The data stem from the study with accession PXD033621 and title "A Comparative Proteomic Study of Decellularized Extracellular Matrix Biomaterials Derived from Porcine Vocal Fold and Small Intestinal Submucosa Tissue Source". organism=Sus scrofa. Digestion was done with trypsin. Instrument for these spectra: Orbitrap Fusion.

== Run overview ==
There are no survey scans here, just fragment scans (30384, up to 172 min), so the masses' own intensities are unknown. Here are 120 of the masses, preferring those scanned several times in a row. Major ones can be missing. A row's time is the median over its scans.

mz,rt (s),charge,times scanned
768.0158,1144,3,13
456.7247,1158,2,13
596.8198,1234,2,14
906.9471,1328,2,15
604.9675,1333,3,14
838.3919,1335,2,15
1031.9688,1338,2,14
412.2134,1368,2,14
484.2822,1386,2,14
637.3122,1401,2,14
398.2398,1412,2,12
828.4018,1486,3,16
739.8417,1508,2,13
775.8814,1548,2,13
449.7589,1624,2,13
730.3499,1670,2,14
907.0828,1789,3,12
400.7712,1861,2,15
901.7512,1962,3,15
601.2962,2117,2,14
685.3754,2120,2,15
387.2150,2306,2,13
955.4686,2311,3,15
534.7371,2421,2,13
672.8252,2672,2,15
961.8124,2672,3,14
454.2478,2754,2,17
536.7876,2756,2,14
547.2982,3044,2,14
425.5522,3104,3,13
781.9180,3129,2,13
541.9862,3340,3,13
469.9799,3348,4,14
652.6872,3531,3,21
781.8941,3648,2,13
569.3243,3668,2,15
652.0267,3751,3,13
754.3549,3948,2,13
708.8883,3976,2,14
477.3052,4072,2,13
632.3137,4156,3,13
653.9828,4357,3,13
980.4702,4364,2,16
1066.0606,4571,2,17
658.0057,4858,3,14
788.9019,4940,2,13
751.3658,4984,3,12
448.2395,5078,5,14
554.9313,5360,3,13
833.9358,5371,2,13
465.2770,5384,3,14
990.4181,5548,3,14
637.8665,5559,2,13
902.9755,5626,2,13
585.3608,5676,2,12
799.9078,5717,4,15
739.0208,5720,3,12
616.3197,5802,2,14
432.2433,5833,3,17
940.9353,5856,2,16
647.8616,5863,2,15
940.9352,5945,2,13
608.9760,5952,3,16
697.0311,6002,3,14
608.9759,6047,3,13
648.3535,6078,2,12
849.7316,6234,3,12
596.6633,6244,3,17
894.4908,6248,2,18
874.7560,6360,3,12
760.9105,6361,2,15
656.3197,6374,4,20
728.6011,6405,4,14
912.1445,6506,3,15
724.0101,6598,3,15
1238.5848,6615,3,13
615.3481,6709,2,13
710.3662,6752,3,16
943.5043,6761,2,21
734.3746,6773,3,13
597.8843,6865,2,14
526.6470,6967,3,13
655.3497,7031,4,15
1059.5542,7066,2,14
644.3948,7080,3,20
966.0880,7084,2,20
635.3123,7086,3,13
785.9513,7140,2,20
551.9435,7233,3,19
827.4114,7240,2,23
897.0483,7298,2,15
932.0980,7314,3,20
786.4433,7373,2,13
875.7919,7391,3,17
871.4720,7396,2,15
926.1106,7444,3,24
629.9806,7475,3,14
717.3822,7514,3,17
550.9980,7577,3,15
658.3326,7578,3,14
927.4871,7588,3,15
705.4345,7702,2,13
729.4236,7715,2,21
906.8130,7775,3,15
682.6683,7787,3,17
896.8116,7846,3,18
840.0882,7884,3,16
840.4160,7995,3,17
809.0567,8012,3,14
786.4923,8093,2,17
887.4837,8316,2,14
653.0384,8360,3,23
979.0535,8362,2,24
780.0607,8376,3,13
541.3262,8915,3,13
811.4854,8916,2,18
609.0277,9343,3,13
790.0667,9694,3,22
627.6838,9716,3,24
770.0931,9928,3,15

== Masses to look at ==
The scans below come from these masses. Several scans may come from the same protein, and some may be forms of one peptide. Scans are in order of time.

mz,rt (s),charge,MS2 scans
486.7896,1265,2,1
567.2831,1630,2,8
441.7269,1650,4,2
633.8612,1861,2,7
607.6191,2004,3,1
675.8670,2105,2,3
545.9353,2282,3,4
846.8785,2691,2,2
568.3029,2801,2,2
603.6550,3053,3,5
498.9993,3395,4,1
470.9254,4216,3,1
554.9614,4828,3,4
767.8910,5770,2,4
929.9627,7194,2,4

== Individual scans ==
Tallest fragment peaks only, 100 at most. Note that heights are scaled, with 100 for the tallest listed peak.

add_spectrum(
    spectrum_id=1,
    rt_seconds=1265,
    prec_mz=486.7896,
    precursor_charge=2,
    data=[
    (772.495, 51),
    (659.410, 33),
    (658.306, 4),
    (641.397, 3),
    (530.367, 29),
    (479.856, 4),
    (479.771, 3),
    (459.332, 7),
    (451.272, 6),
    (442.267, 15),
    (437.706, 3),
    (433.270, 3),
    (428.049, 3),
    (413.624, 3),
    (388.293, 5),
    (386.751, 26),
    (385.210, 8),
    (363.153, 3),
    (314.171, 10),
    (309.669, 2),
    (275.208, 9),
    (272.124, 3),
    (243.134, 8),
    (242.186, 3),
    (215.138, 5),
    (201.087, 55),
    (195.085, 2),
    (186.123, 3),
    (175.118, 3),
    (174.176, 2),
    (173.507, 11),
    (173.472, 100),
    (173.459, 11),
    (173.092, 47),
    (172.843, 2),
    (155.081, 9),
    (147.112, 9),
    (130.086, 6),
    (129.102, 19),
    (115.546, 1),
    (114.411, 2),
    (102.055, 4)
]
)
First choice: AELEAALKK, almost certain
Protein: Keratin 8 (KRT4, A0A8D1ZQ85) (or a close relative)
Peak identities:
201.087	b2
772.495	y7
173.092	a2
659.410	y6
530.367	y5
386.751	y7^2
129.102	y1-H2O
442.267	y8-H2O^2
314.171	b3
275.208	y2
147.112	y1
243.134	int. EL
385.210	int. LEAA
459.332	y4
451.272	y8^2
130.086	y1-NH3
215.138	int. EL-CO
388.293	y3
102.055	Imm-E
242.186	int. LK
272.124	int. EAA
641.397	y6-H2O

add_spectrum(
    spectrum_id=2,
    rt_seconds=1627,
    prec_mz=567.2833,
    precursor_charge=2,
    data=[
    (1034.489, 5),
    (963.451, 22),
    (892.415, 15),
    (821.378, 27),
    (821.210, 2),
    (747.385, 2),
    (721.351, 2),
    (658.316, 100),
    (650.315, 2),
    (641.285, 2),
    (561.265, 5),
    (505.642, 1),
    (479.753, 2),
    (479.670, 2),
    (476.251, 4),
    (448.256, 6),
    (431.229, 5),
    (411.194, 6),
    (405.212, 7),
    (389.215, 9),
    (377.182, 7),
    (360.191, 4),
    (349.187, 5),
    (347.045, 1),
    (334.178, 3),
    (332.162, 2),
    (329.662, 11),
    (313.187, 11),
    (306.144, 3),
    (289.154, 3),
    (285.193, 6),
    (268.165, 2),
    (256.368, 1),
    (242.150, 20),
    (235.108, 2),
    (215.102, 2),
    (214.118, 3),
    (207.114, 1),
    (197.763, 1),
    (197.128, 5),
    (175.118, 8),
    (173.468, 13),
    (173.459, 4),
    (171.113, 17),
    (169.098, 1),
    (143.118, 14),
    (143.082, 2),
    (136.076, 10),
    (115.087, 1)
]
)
First choice: VAAAYPGDVDR, almost certain
Protein: Alpha-1,4 glucan phosphorylase (A0A8D0SYG6)
Peak identities:
658.316	y6
821.378	y7
963.451	y9
242.150	b3
171.113	b2
892.415	y8
143.118	a2
313.187	b4
329.662	y6^2
136.076	Imm-Y
389.215	y3
175.118	y1
377.182	int. AAAY
448.256	a5
285.193	a4
411.194	y7^2
1034.489	y10
561.265	y5
476.251	b5
306.144	int. AAY
214.118	int. AAA
641.285	y6-NH3
143.082	int. AA
215.102	int. DV
235.108	int. AY
332.162	int. AYP
115.087	int. AA-CO
207.114	int. AY-CO

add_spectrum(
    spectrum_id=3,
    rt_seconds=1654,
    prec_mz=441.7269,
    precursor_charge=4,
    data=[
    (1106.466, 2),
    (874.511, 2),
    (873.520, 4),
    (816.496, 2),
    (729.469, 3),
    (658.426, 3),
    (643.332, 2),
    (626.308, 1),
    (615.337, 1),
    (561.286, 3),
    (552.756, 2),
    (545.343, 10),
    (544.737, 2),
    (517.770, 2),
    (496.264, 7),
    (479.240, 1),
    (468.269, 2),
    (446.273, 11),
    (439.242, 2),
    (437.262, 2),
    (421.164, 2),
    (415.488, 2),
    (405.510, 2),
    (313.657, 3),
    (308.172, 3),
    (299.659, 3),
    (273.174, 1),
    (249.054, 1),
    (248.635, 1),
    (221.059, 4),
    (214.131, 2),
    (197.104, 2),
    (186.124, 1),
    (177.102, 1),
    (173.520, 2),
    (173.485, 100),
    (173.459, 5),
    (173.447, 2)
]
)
First choice: GRPQGFSC[Carboxymethyl]GSAIVGGGKK, almost certain
Protein: Keratin 8 (KRT4, A0A8D1ZQ85) (or a close relative)
Peak identities:
446.273	y5
545.343	y6
496.264	b5
873.520	y10
561.286	y12^2
658.426	y7
729.469	y8
313.657	b6-NH3^2
544.737	b11-H2O^2
517.770	y11^2
437.262	y10^2
643.332	b6
214.131	b2
439.242	b4
197.104	b2-NH3
816.496	y9
468.269	a5
1106.466	b11
626.308	b6-NH3
615.337	a6
479.240	b5-NH3
248.635	b5^2
273.174	y6^2

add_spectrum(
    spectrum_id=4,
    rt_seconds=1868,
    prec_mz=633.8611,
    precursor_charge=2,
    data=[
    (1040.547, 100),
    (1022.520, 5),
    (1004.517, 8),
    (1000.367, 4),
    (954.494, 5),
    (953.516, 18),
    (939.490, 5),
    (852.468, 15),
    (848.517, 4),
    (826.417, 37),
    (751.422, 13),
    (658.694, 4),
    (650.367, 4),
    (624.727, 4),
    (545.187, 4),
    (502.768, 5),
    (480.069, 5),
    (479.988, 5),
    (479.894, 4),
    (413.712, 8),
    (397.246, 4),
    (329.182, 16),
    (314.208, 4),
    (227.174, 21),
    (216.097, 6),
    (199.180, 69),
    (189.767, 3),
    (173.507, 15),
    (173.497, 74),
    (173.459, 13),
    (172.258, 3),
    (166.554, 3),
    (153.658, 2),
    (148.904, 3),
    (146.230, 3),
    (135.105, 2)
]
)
First choice: IISTTTTSTLTK, highly likely
Protein: Keratin 8 (KRT4, A0A8D1ZQ85) (or a close relative)
Peak identities:
1040.547	y10
199.180	a2
227.174	b2
953.516	y9
852.468	y8
751.422	y7
314.208	b3
650.367	y6
397.246	b4-H2O

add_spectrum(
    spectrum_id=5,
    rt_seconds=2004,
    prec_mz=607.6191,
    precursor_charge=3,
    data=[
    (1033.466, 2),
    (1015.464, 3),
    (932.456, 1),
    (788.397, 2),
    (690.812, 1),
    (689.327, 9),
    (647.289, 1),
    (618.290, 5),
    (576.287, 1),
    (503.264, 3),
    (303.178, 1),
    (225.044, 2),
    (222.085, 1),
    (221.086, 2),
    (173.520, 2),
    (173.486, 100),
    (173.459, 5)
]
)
First choice: KQC[Carboxymethyl]QTLEGSVADAEQR, highly likely
Protein: Keratin 8 (KRT4, A0A8D1ZQ85) (or a close relative)
Peak identities:
689.327	y6
618.290	y5
1015.464	b9-H2O
503.264	y4
1033.466	b9
788.397	y7
932.456	y9
647.289	b5
303.178	y2

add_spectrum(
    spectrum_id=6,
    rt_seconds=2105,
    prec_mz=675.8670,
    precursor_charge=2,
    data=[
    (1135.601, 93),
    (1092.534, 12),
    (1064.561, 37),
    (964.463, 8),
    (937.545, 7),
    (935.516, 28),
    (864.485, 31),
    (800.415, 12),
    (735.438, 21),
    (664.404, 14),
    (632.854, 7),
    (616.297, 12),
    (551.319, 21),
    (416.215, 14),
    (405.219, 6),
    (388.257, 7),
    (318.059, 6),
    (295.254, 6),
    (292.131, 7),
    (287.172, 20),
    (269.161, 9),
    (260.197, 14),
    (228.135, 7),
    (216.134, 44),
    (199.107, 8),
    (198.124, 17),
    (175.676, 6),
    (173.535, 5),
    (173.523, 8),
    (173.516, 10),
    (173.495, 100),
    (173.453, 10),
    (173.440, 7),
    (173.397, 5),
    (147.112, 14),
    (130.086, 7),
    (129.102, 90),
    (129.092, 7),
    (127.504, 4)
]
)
First choice: SKAEAEALYQIK, almost certain
Protein: Keratin 8 (KRT4, A0A8D1ZQ85) (or a close relative)
Peak identities:
1135.601	y10
129.102	y1-H2O
216.134	b2
1064.561	y9
864.485	y7
935.516	y8
735.438	y6
551.319	y4
287.172	b3
198.124	b2-H2O
260.197	y2
416.215	b4
664.404	y5
147.112	y1
800.415	b8
616.297	b6
269.161	b3-H2O
199.107	b2-NH3
292.131	int. YQ
388.257	y3
130.086	y1-NH3

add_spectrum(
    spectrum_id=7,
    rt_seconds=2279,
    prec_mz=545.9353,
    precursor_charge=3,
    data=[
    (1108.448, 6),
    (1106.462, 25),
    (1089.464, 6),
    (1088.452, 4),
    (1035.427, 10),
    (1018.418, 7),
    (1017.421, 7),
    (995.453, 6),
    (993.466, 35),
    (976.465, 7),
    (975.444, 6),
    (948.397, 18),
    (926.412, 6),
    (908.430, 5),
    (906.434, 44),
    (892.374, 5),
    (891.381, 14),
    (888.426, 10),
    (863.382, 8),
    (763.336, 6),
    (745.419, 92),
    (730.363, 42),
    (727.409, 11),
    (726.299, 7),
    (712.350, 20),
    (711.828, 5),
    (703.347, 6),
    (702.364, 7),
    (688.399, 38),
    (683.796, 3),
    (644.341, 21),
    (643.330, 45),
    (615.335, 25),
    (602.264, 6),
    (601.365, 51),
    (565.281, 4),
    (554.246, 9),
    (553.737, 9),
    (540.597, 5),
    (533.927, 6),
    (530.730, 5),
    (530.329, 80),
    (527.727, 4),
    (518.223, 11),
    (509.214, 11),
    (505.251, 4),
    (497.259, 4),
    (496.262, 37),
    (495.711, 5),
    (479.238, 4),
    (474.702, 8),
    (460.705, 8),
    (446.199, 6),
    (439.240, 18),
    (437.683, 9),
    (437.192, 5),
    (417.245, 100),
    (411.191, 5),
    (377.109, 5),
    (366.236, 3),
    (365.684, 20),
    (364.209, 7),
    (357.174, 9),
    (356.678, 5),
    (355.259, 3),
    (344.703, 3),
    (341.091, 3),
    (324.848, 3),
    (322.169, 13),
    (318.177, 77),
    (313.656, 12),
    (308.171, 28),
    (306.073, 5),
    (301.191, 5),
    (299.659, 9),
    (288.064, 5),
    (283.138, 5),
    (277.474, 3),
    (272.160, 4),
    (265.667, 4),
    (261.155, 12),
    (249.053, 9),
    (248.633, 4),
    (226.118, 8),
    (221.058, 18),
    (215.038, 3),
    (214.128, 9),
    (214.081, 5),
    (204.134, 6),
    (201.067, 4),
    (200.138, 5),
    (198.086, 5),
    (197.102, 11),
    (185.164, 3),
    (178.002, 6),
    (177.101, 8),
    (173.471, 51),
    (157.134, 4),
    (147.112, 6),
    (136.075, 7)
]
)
Compared with scan 3, this peptide measures about 128.09 Da lighter. The peaks in common include that scan's b2, b4, b5, b5^2, b6 and b11. Shifted by that mass: scan 3's y5 to 318.177 (y4 here), y6 to 417.245 (y5 here), y7 to 530.329 (y6 here), y8 to 601.365 (y7 here), y9 to 688.399 (y8 here).
First choice: GRPQGFSC[Carboxymethyl]GSAIVGGGK, almost certain
Protein: Keratin 8 (KRT4, A0A8D1ZQ85) (or a close relative)
Peak identities:
417.245	y5
745.419	y9
530.329	y6
318.177	y4
601.365	y7
643.330	b6
906.434	y10
730.363	b7
688.399	y8
496.262	b5
993.466	y11
1106.462	b11
615.335	a6
712.350	b7-H2O
365.684	b7^2
948.397	b9
221.058	int. SC[Carboxymethyl]-CO
439.240	b4
891.381	b8
322.169	b6^2
261.155	y3
313.656	b6-NH3^2
509.214	b10-H2O^2
727.409	y9-H2O
518.223	b10^2
197.102	b2-NH3
888.426	y10-H2O
1035.427	b10
553.737	b11^2
249.053	int. SC[Carboxymethyl]
357.174	b7-NH3^2
437.683	b8-NH3^2
214.128	b2
474.702	b9^2
863.382	a8
226.118	int. PQ
1018.418	b10-H2O M+1
702.364	a7
364.209	y9-H2O^2
1017.421	b10-H2O
147.112	y1
204.134	y2
356.678	b7-H2O^2
283.138	int. PQG
288.064	int. SC[Carboxymethyl]G-H2O
377.109	int. C[Carboxymethyl]GSA
306.073	int. SC[Carboxymethyl]G
248.633	b5^2
479.238	b5-NH3
1088.452	b11-H2O
265.667	y6^2
272.160	int. SAI
344.703	y8^2

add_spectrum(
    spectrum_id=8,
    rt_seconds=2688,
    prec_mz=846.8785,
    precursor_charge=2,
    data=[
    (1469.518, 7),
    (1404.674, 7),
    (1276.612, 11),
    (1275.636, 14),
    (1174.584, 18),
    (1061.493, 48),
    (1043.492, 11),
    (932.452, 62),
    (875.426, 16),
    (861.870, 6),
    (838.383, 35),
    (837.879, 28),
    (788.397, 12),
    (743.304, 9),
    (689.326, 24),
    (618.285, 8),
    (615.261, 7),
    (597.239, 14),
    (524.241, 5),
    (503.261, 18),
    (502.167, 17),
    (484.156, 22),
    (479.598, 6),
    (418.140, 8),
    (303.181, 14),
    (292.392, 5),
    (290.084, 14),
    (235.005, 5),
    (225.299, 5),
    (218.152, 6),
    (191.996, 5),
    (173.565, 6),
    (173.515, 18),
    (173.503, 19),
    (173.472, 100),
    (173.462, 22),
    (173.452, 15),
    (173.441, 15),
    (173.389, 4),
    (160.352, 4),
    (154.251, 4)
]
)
Relative to scan 5, the neutral mass is about 128.09 Da lighter. The peaks in common include that scan's y2, y4, y5, y6, y7 and y9.
First choice: QC[Carboxymethyl]QTLEGSVADAEQR, almost certain
Protein: Keratin 8 (KRT4, A0A8D1ZQ85) (or a close relative)
Peak identities:
932.452	y9
1061.493	y10
838.383	parent-NH3^2
837.879	parent-H2O^2
689.326	y6
503.261	y4
1174.584	y11
502.167	b4-NH3
875.426	y8
1275.636	y12
303.181	y2
290.084	b2
788.397	y7
1043.492	y10-H2O
743.304	b6-H2O
418.140	b3
618.285	y5
615.261	b5-NH3

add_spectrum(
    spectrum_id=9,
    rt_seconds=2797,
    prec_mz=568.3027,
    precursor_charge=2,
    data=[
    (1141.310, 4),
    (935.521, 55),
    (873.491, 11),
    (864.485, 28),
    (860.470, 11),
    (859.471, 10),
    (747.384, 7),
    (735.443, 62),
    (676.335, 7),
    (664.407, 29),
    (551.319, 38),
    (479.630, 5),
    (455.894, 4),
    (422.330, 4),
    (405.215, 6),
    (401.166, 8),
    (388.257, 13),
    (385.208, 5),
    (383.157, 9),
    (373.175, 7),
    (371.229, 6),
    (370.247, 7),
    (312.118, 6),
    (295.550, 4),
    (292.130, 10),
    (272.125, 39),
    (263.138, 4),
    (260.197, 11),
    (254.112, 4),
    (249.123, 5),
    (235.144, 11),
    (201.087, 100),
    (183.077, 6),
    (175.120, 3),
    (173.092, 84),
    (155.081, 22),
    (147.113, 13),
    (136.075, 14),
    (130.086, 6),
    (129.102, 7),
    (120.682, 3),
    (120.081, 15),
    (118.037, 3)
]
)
Against scan 6, the neutral mass is about 215.13 Da lighter. Recurring here: that scan's y1, y2, y3, y4, y5, y6, y7 and y8. Shifted by that mass: scan 6's b4 to 201.087 (b2 here), b6 to 401.166 (b4 here).
First choice: AEAEALYQIK, almost certain
Protein: Keratin 8 (KRT4, A0A8D1ZQ85) (or a close relative)
Peak identities:
201.087	b2
173.092	a2
735.443	y6
935.521	y8
272.125	b3
551.319	y4
664.407	y5
864.485	y7
136.075	Imm-Y
147.113	y1
388.257	y3
260.197	y2
292.130	int. YQ
383.157	b4-H2O
401.166	b4
373.175	a4
370.247	y3-H2O
129.102	y1-H2O
371.229	y3-NH3
405.215	int. LYQ
183.077	b2-H2O
130.086	y1-NH3
385.208	int. AEAL
254.112	b3-H2O

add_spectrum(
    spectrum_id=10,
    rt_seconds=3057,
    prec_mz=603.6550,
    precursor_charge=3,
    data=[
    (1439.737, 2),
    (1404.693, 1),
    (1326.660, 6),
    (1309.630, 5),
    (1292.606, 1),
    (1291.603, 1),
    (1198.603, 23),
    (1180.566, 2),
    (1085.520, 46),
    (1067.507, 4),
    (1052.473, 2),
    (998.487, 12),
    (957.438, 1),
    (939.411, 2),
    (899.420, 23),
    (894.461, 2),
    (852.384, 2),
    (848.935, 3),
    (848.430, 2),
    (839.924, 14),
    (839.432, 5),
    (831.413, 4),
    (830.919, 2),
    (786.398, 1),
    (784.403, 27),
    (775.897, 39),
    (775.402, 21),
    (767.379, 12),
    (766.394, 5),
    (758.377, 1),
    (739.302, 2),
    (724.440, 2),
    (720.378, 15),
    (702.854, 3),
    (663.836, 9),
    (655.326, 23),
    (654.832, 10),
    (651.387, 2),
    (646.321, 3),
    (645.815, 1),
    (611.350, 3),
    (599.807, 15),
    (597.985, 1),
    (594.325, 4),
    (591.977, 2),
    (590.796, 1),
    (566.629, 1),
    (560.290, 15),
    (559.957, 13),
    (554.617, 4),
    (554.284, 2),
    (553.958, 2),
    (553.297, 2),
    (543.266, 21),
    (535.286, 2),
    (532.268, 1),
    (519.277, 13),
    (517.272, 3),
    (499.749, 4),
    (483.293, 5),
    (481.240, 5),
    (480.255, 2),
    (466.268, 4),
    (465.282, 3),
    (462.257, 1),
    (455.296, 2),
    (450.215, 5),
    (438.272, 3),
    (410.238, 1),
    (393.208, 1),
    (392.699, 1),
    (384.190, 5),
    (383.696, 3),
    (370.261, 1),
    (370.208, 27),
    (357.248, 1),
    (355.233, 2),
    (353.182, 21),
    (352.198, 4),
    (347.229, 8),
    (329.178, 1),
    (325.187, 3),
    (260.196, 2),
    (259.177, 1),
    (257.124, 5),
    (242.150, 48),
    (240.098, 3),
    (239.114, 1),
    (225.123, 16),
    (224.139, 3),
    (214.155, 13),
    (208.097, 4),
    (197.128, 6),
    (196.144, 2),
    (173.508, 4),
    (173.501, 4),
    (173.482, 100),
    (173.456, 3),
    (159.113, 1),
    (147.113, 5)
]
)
First choice: IQQLQISVDQHGDSLK, almost certain
Protein: Keratin 8 (KRT4, A0A8D1ZQ85) (or a close relative)
Peak identities:
242.150	b2
1085.520	y10
775.897	y14-NH3^2
784.403	y7
370.208	b3
1198.603	y11
899.420	y8
655.326	y12-NH3^2
775.402	y14-H2O^2
353.182	b3-NH3
543.266	y10^2
225.123	b2-NH3
720.378	y13^2
599.807	y11^2
839.924	y15-NH3^2
519.277	y5
214.155	a2
998.487	y9
654.832	y12-H2O^2
663.836	y12^2
347.229	y3
1326.660	y12
483.293	b4
1309.630	y12-NH3
839.432	y15-H2O^2
257.124	int. QQ
147.113	y1
384.190	y7-NH3^2
450.215	y8^2
352.198	b3-H2O
466.268	b4-NH3
594.325	b5-NH3
499.749	y9^2
1067.507	y10-H2O
383.696	y7-H2O^2
224.139	b2-H2O
848.935	y15^2 M+1
465.282	b4-H2O
611.350	b5
355.233	int. LQI
848.430	y15^2
1439.737	y13
455.296	a4
260.196	y2
724.440	b6
462.257	y4
392.699	y7^2
590.796	y11-H2O^2
597.985	parent-NH3^3

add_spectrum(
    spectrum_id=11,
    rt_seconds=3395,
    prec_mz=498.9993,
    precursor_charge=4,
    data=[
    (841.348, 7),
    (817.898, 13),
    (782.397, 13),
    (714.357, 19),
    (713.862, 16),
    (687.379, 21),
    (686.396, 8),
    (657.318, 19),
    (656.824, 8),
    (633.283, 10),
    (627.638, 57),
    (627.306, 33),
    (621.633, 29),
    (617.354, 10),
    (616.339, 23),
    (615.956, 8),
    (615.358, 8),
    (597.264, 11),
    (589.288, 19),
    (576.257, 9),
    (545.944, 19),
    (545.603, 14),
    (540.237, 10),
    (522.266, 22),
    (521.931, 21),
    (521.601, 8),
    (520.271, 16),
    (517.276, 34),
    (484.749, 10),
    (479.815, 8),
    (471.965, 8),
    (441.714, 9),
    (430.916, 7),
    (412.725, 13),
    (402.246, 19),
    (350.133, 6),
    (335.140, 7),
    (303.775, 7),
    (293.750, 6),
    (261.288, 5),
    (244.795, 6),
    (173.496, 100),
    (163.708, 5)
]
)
First choice: INMAHLC[Carboxymethyl]IAGSHAVN[Deamidated]GVAR, almost certain
Protein: Alpha-1,4 glucan phosphorylase (A0A8D0SYG6)
Peak identities:
627.638	y18^3 M+1
517.276	y5
627.306	y18^3
616.339	y6
522.266	y15^3 M+1
521.931	y15^3
687.379	y7
402.246	y4
589.288	y17^3
657.318	y13^2
713.862	y14^2
520.271	y11^2
545.603	y16^3
817.898	y16^2
412.725	y8^2
782.397	y15^2
484.749	y10^2

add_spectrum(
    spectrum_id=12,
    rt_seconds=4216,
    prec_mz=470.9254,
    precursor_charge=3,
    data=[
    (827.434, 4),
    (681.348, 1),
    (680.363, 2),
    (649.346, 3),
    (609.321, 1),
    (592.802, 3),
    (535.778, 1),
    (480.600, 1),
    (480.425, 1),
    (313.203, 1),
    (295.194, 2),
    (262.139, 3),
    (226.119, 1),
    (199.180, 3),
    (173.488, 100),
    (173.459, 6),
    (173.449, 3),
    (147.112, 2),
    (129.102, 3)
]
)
First choice: ILNDKFASFIDK, almost certain
Protein: Keratin 8 (KRT4, A0A8D1ZQ85) (or a close relative)
Peak identities:
827.434	y7
592.802	y10^2
649.346	y11^2
199.180	a2
129.102	y1-H2O
262.139	y2
680.363	y6
147.112	y1
609.321	y5
535.778	y9^2

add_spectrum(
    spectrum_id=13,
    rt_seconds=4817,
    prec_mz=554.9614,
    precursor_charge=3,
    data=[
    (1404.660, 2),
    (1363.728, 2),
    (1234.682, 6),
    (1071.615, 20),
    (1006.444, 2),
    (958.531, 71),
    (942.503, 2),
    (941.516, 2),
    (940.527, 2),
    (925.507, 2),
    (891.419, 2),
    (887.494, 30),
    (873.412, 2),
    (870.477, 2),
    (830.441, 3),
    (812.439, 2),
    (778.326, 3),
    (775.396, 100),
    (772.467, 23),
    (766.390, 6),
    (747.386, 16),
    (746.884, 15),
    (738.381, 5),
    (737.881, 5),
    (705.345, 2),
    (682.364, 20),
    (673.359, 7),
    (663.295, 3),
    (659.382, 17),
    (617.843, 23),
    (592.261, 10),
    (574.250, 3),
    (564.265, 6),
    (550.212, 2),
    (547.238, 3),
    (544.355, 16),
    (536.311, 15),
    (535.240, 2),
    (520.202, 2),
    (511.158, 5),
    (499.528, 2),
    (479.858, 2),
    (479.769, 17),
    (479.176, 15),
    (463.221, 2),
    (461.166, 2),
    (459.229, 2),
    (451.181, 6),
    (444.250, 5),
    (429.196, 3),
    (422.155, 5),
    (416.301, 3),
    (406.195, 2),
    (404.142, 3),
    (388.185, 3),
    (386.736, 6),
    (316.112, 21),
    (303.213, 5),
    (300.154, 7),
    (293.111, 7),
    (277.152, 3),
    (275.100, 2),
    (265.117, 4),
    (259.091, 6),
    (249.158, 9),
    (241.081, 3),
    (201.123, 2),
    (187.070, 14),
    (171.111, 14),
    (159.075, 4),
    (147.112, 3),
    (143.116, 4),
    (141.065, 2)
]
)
First choice: IGEEYIADLDQLRK, almost certain
Protein: Alpha-1,4 glucan phosphorylase (A0A8D0SYG6)
Peak identities:
775.396	y13^2
958.531	y8
887.494	y7
772.467	y6
617.843	y10^2
316.112	int. GEE
1071.615	y9
682.364	y11^2
479.769	y8^2
659.382	y5
747.386	y12^2 M+1
544.355	y4
746.884	y12^2
536.311	y9^2
479.176	int. GEEY
187.070	int. GE
171.111	b2
592.261	b5
249.158	int. YI-CO
300.154	b3
293.111	int. EY
673.359	y11-H2O^2
1234.682	y10
564.265	a5
766.390	y13-H2O^2
386.736	y6^2
259.091	int. EE
738.381	y12-H2O^2 M+1
737.881	y12-H2O^2
303.213	y2
422.155	int. EEY
444.250	y7^2
159.075	int. GE-CO
143.116	a2
265.117	int. EY-CO
574.250	b5-H2O
429.196	b4
416.301	y3
277.152	int. YI
241.081	int. EE-H2O
147.112	y1
404.142	int. EEY-H2O
388.185	int. EYI-H2O
463.221	int. YIAD
940.527	y8-H2O
275.100	int. EY-H2O
1363.728	y11
705.345	b6
535.240	int. EEYI
406.195	int. EYI

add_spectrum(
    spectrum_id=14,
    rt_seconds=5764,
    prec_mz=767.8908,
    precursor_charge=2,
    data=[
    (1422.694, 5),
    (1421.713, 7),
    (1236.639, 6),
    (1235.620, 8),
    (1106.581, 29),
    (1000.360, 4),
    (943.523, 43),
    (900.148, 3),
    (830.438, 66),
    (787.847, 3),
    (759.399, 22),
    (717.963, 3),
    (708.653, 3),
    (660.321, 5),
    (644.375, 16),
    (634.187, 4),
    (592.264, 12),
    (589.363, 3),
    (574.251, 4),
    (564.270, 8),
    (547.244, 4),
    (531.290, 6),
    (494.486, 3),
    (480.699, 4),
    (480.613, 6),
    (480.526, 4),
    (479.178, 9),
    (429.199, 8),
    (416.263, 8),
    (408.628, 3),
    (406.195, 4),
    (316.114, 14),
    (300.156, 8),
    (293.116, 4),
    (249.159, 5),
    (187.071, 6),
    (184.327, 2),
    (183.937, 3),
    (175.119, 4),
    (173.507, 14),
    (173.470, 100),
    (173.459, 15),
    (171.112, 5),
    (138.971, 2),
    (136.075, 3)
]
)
Relative to scan 13, this peptide measures about 128.10 Da lighter. Recurring here: that scan's b2, b3, b4 and b5. Moved by the same mass: scan 13's y2 to 175.119 (y1 here), y4 to 416.263 (y3 here), y5 to 531.290 (y4 here), y6 to 644.375 (y5 here), y7 to 759.399 (y6 here).
First choice: IGEEYIADLDQLR, almost certain
Protein: Alpha-1,4 glucan phosphorylase (A0A8D0SYG6)
Peak identities:
830.438	y7
943.523	y8
1106.581	y9
759.399	y6
644.375	y5
316.114	int. GEE
592.264	b5
479.178	int. GEEY
564.270	a5
1235.620	y10
300.156	b3
429.199	b4
416.263	y3
531.290	y4
187.071	int. GE
171.112	b2
406.195	int. EYI
574.251	b5-H2O
175.119	y1
293.116	int. EY
136.075	Imm-Y

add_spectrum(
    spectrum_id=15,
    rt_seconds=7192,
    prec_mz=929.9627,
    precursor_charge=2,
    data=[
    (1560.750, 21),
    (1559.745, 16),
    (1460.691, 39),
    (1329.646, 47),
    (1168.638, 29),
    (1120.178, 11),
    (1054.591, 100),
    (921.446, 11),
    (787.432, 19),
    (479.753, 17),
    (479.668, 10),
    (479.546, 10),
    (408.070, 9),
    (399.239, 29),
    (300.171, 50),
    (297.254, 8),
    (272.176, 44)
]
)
First choice: WLVMC[Carboxymethyl]NPGLAEVIAER, highly likely
Protein: Alpha-1,4 glucan phosphorylase (A0A8D0SYG6)
Peak identities:
1054.591	y10
300.171	b2
1329.646	y12
272.176	a2
1460.691	y13
1168.638	y11
399.239	b3
1560.750	y14 M+1
787.432	y7
1559.745	y14
921.446	parent-NH3^2

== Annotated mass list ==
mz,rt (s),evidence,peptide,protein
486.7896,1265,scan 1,AELEAALKK,KRT4 (or a close relative)
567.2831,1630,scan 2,VAAAYPGDVDR,"Alpha-1,4 glucan phosphorylase (A0A8D0SYG6)"
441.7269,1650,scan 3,GRPQGFSC[Carboxymethyl]GSAIVGGGKK,KRT4 (or a close relative)
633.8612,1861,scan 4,IISTTTTSTLTK,KRT4 (or a close relative)
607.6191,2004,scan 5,KQC[Carboxymethyl]QTLEGSVADAEQR,KRT4 (or a close relative)
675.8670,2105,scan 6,SKAEAEALYQIK,KRT4 (or a close relative)
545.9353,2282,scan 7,GRPQGFSC[Carboxymethyl]GSAIVGGGK,KRT4 (or a close relative)
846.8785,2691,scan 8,QC[Carboxymethyl]QTLEGSVADAEQR,KRT4 (or a close relative)
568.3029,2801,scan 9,AEAEALYQIK,KRT4 (or a close relative)
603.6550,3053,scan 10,IQQLQISVDQHGDSLK,KRT4 (or a close relative)
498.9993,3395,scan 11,INMAHLC[Carboxymethyl]IAGSHAVN[Deamidated]GVAR,"Alpha-1,4 glucan phosphorylase (A0A8D0SYG6)"
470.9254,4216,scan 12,ILNDKFASFIDK,KRT4 (or a close relative)
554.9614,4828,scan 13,IGEEYIADLDQLRK,"Alpha-1,4 glucan phosphorylase (A0A8D0SYG6)"
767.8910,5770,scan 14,IGEEYIADLDQLR,"Alpha-1,4 glucan phosphorylase (A0A8D0SYG6)"
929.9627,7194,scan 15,WLVMC[Carboxymethyl]NPGLAEVIAER,"Alpha-1,4 glucan phosphorylase (A0A8D0SYG6)"

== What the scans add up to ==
- Scans 1, 3, 4, 5, 6, 7, 8, 9, 10 and 12: 10 peptides of Keratin 8 (KRT4, A0A8D1ZQ85). These scans cover residues 10-27, 152-163, 331-358, 383-398, 411-419 and 520-531 of its 535 residues. 2 of the peptides could also come from a close relative.
- Scans 2, 11, 13, 14 and 15: 5 peptides of Alpha-1,4 glucan phosphorylase (A0A8D0SYG6). These scans cover residues 421-431, 446-464 and 498-527 of its 848 residues.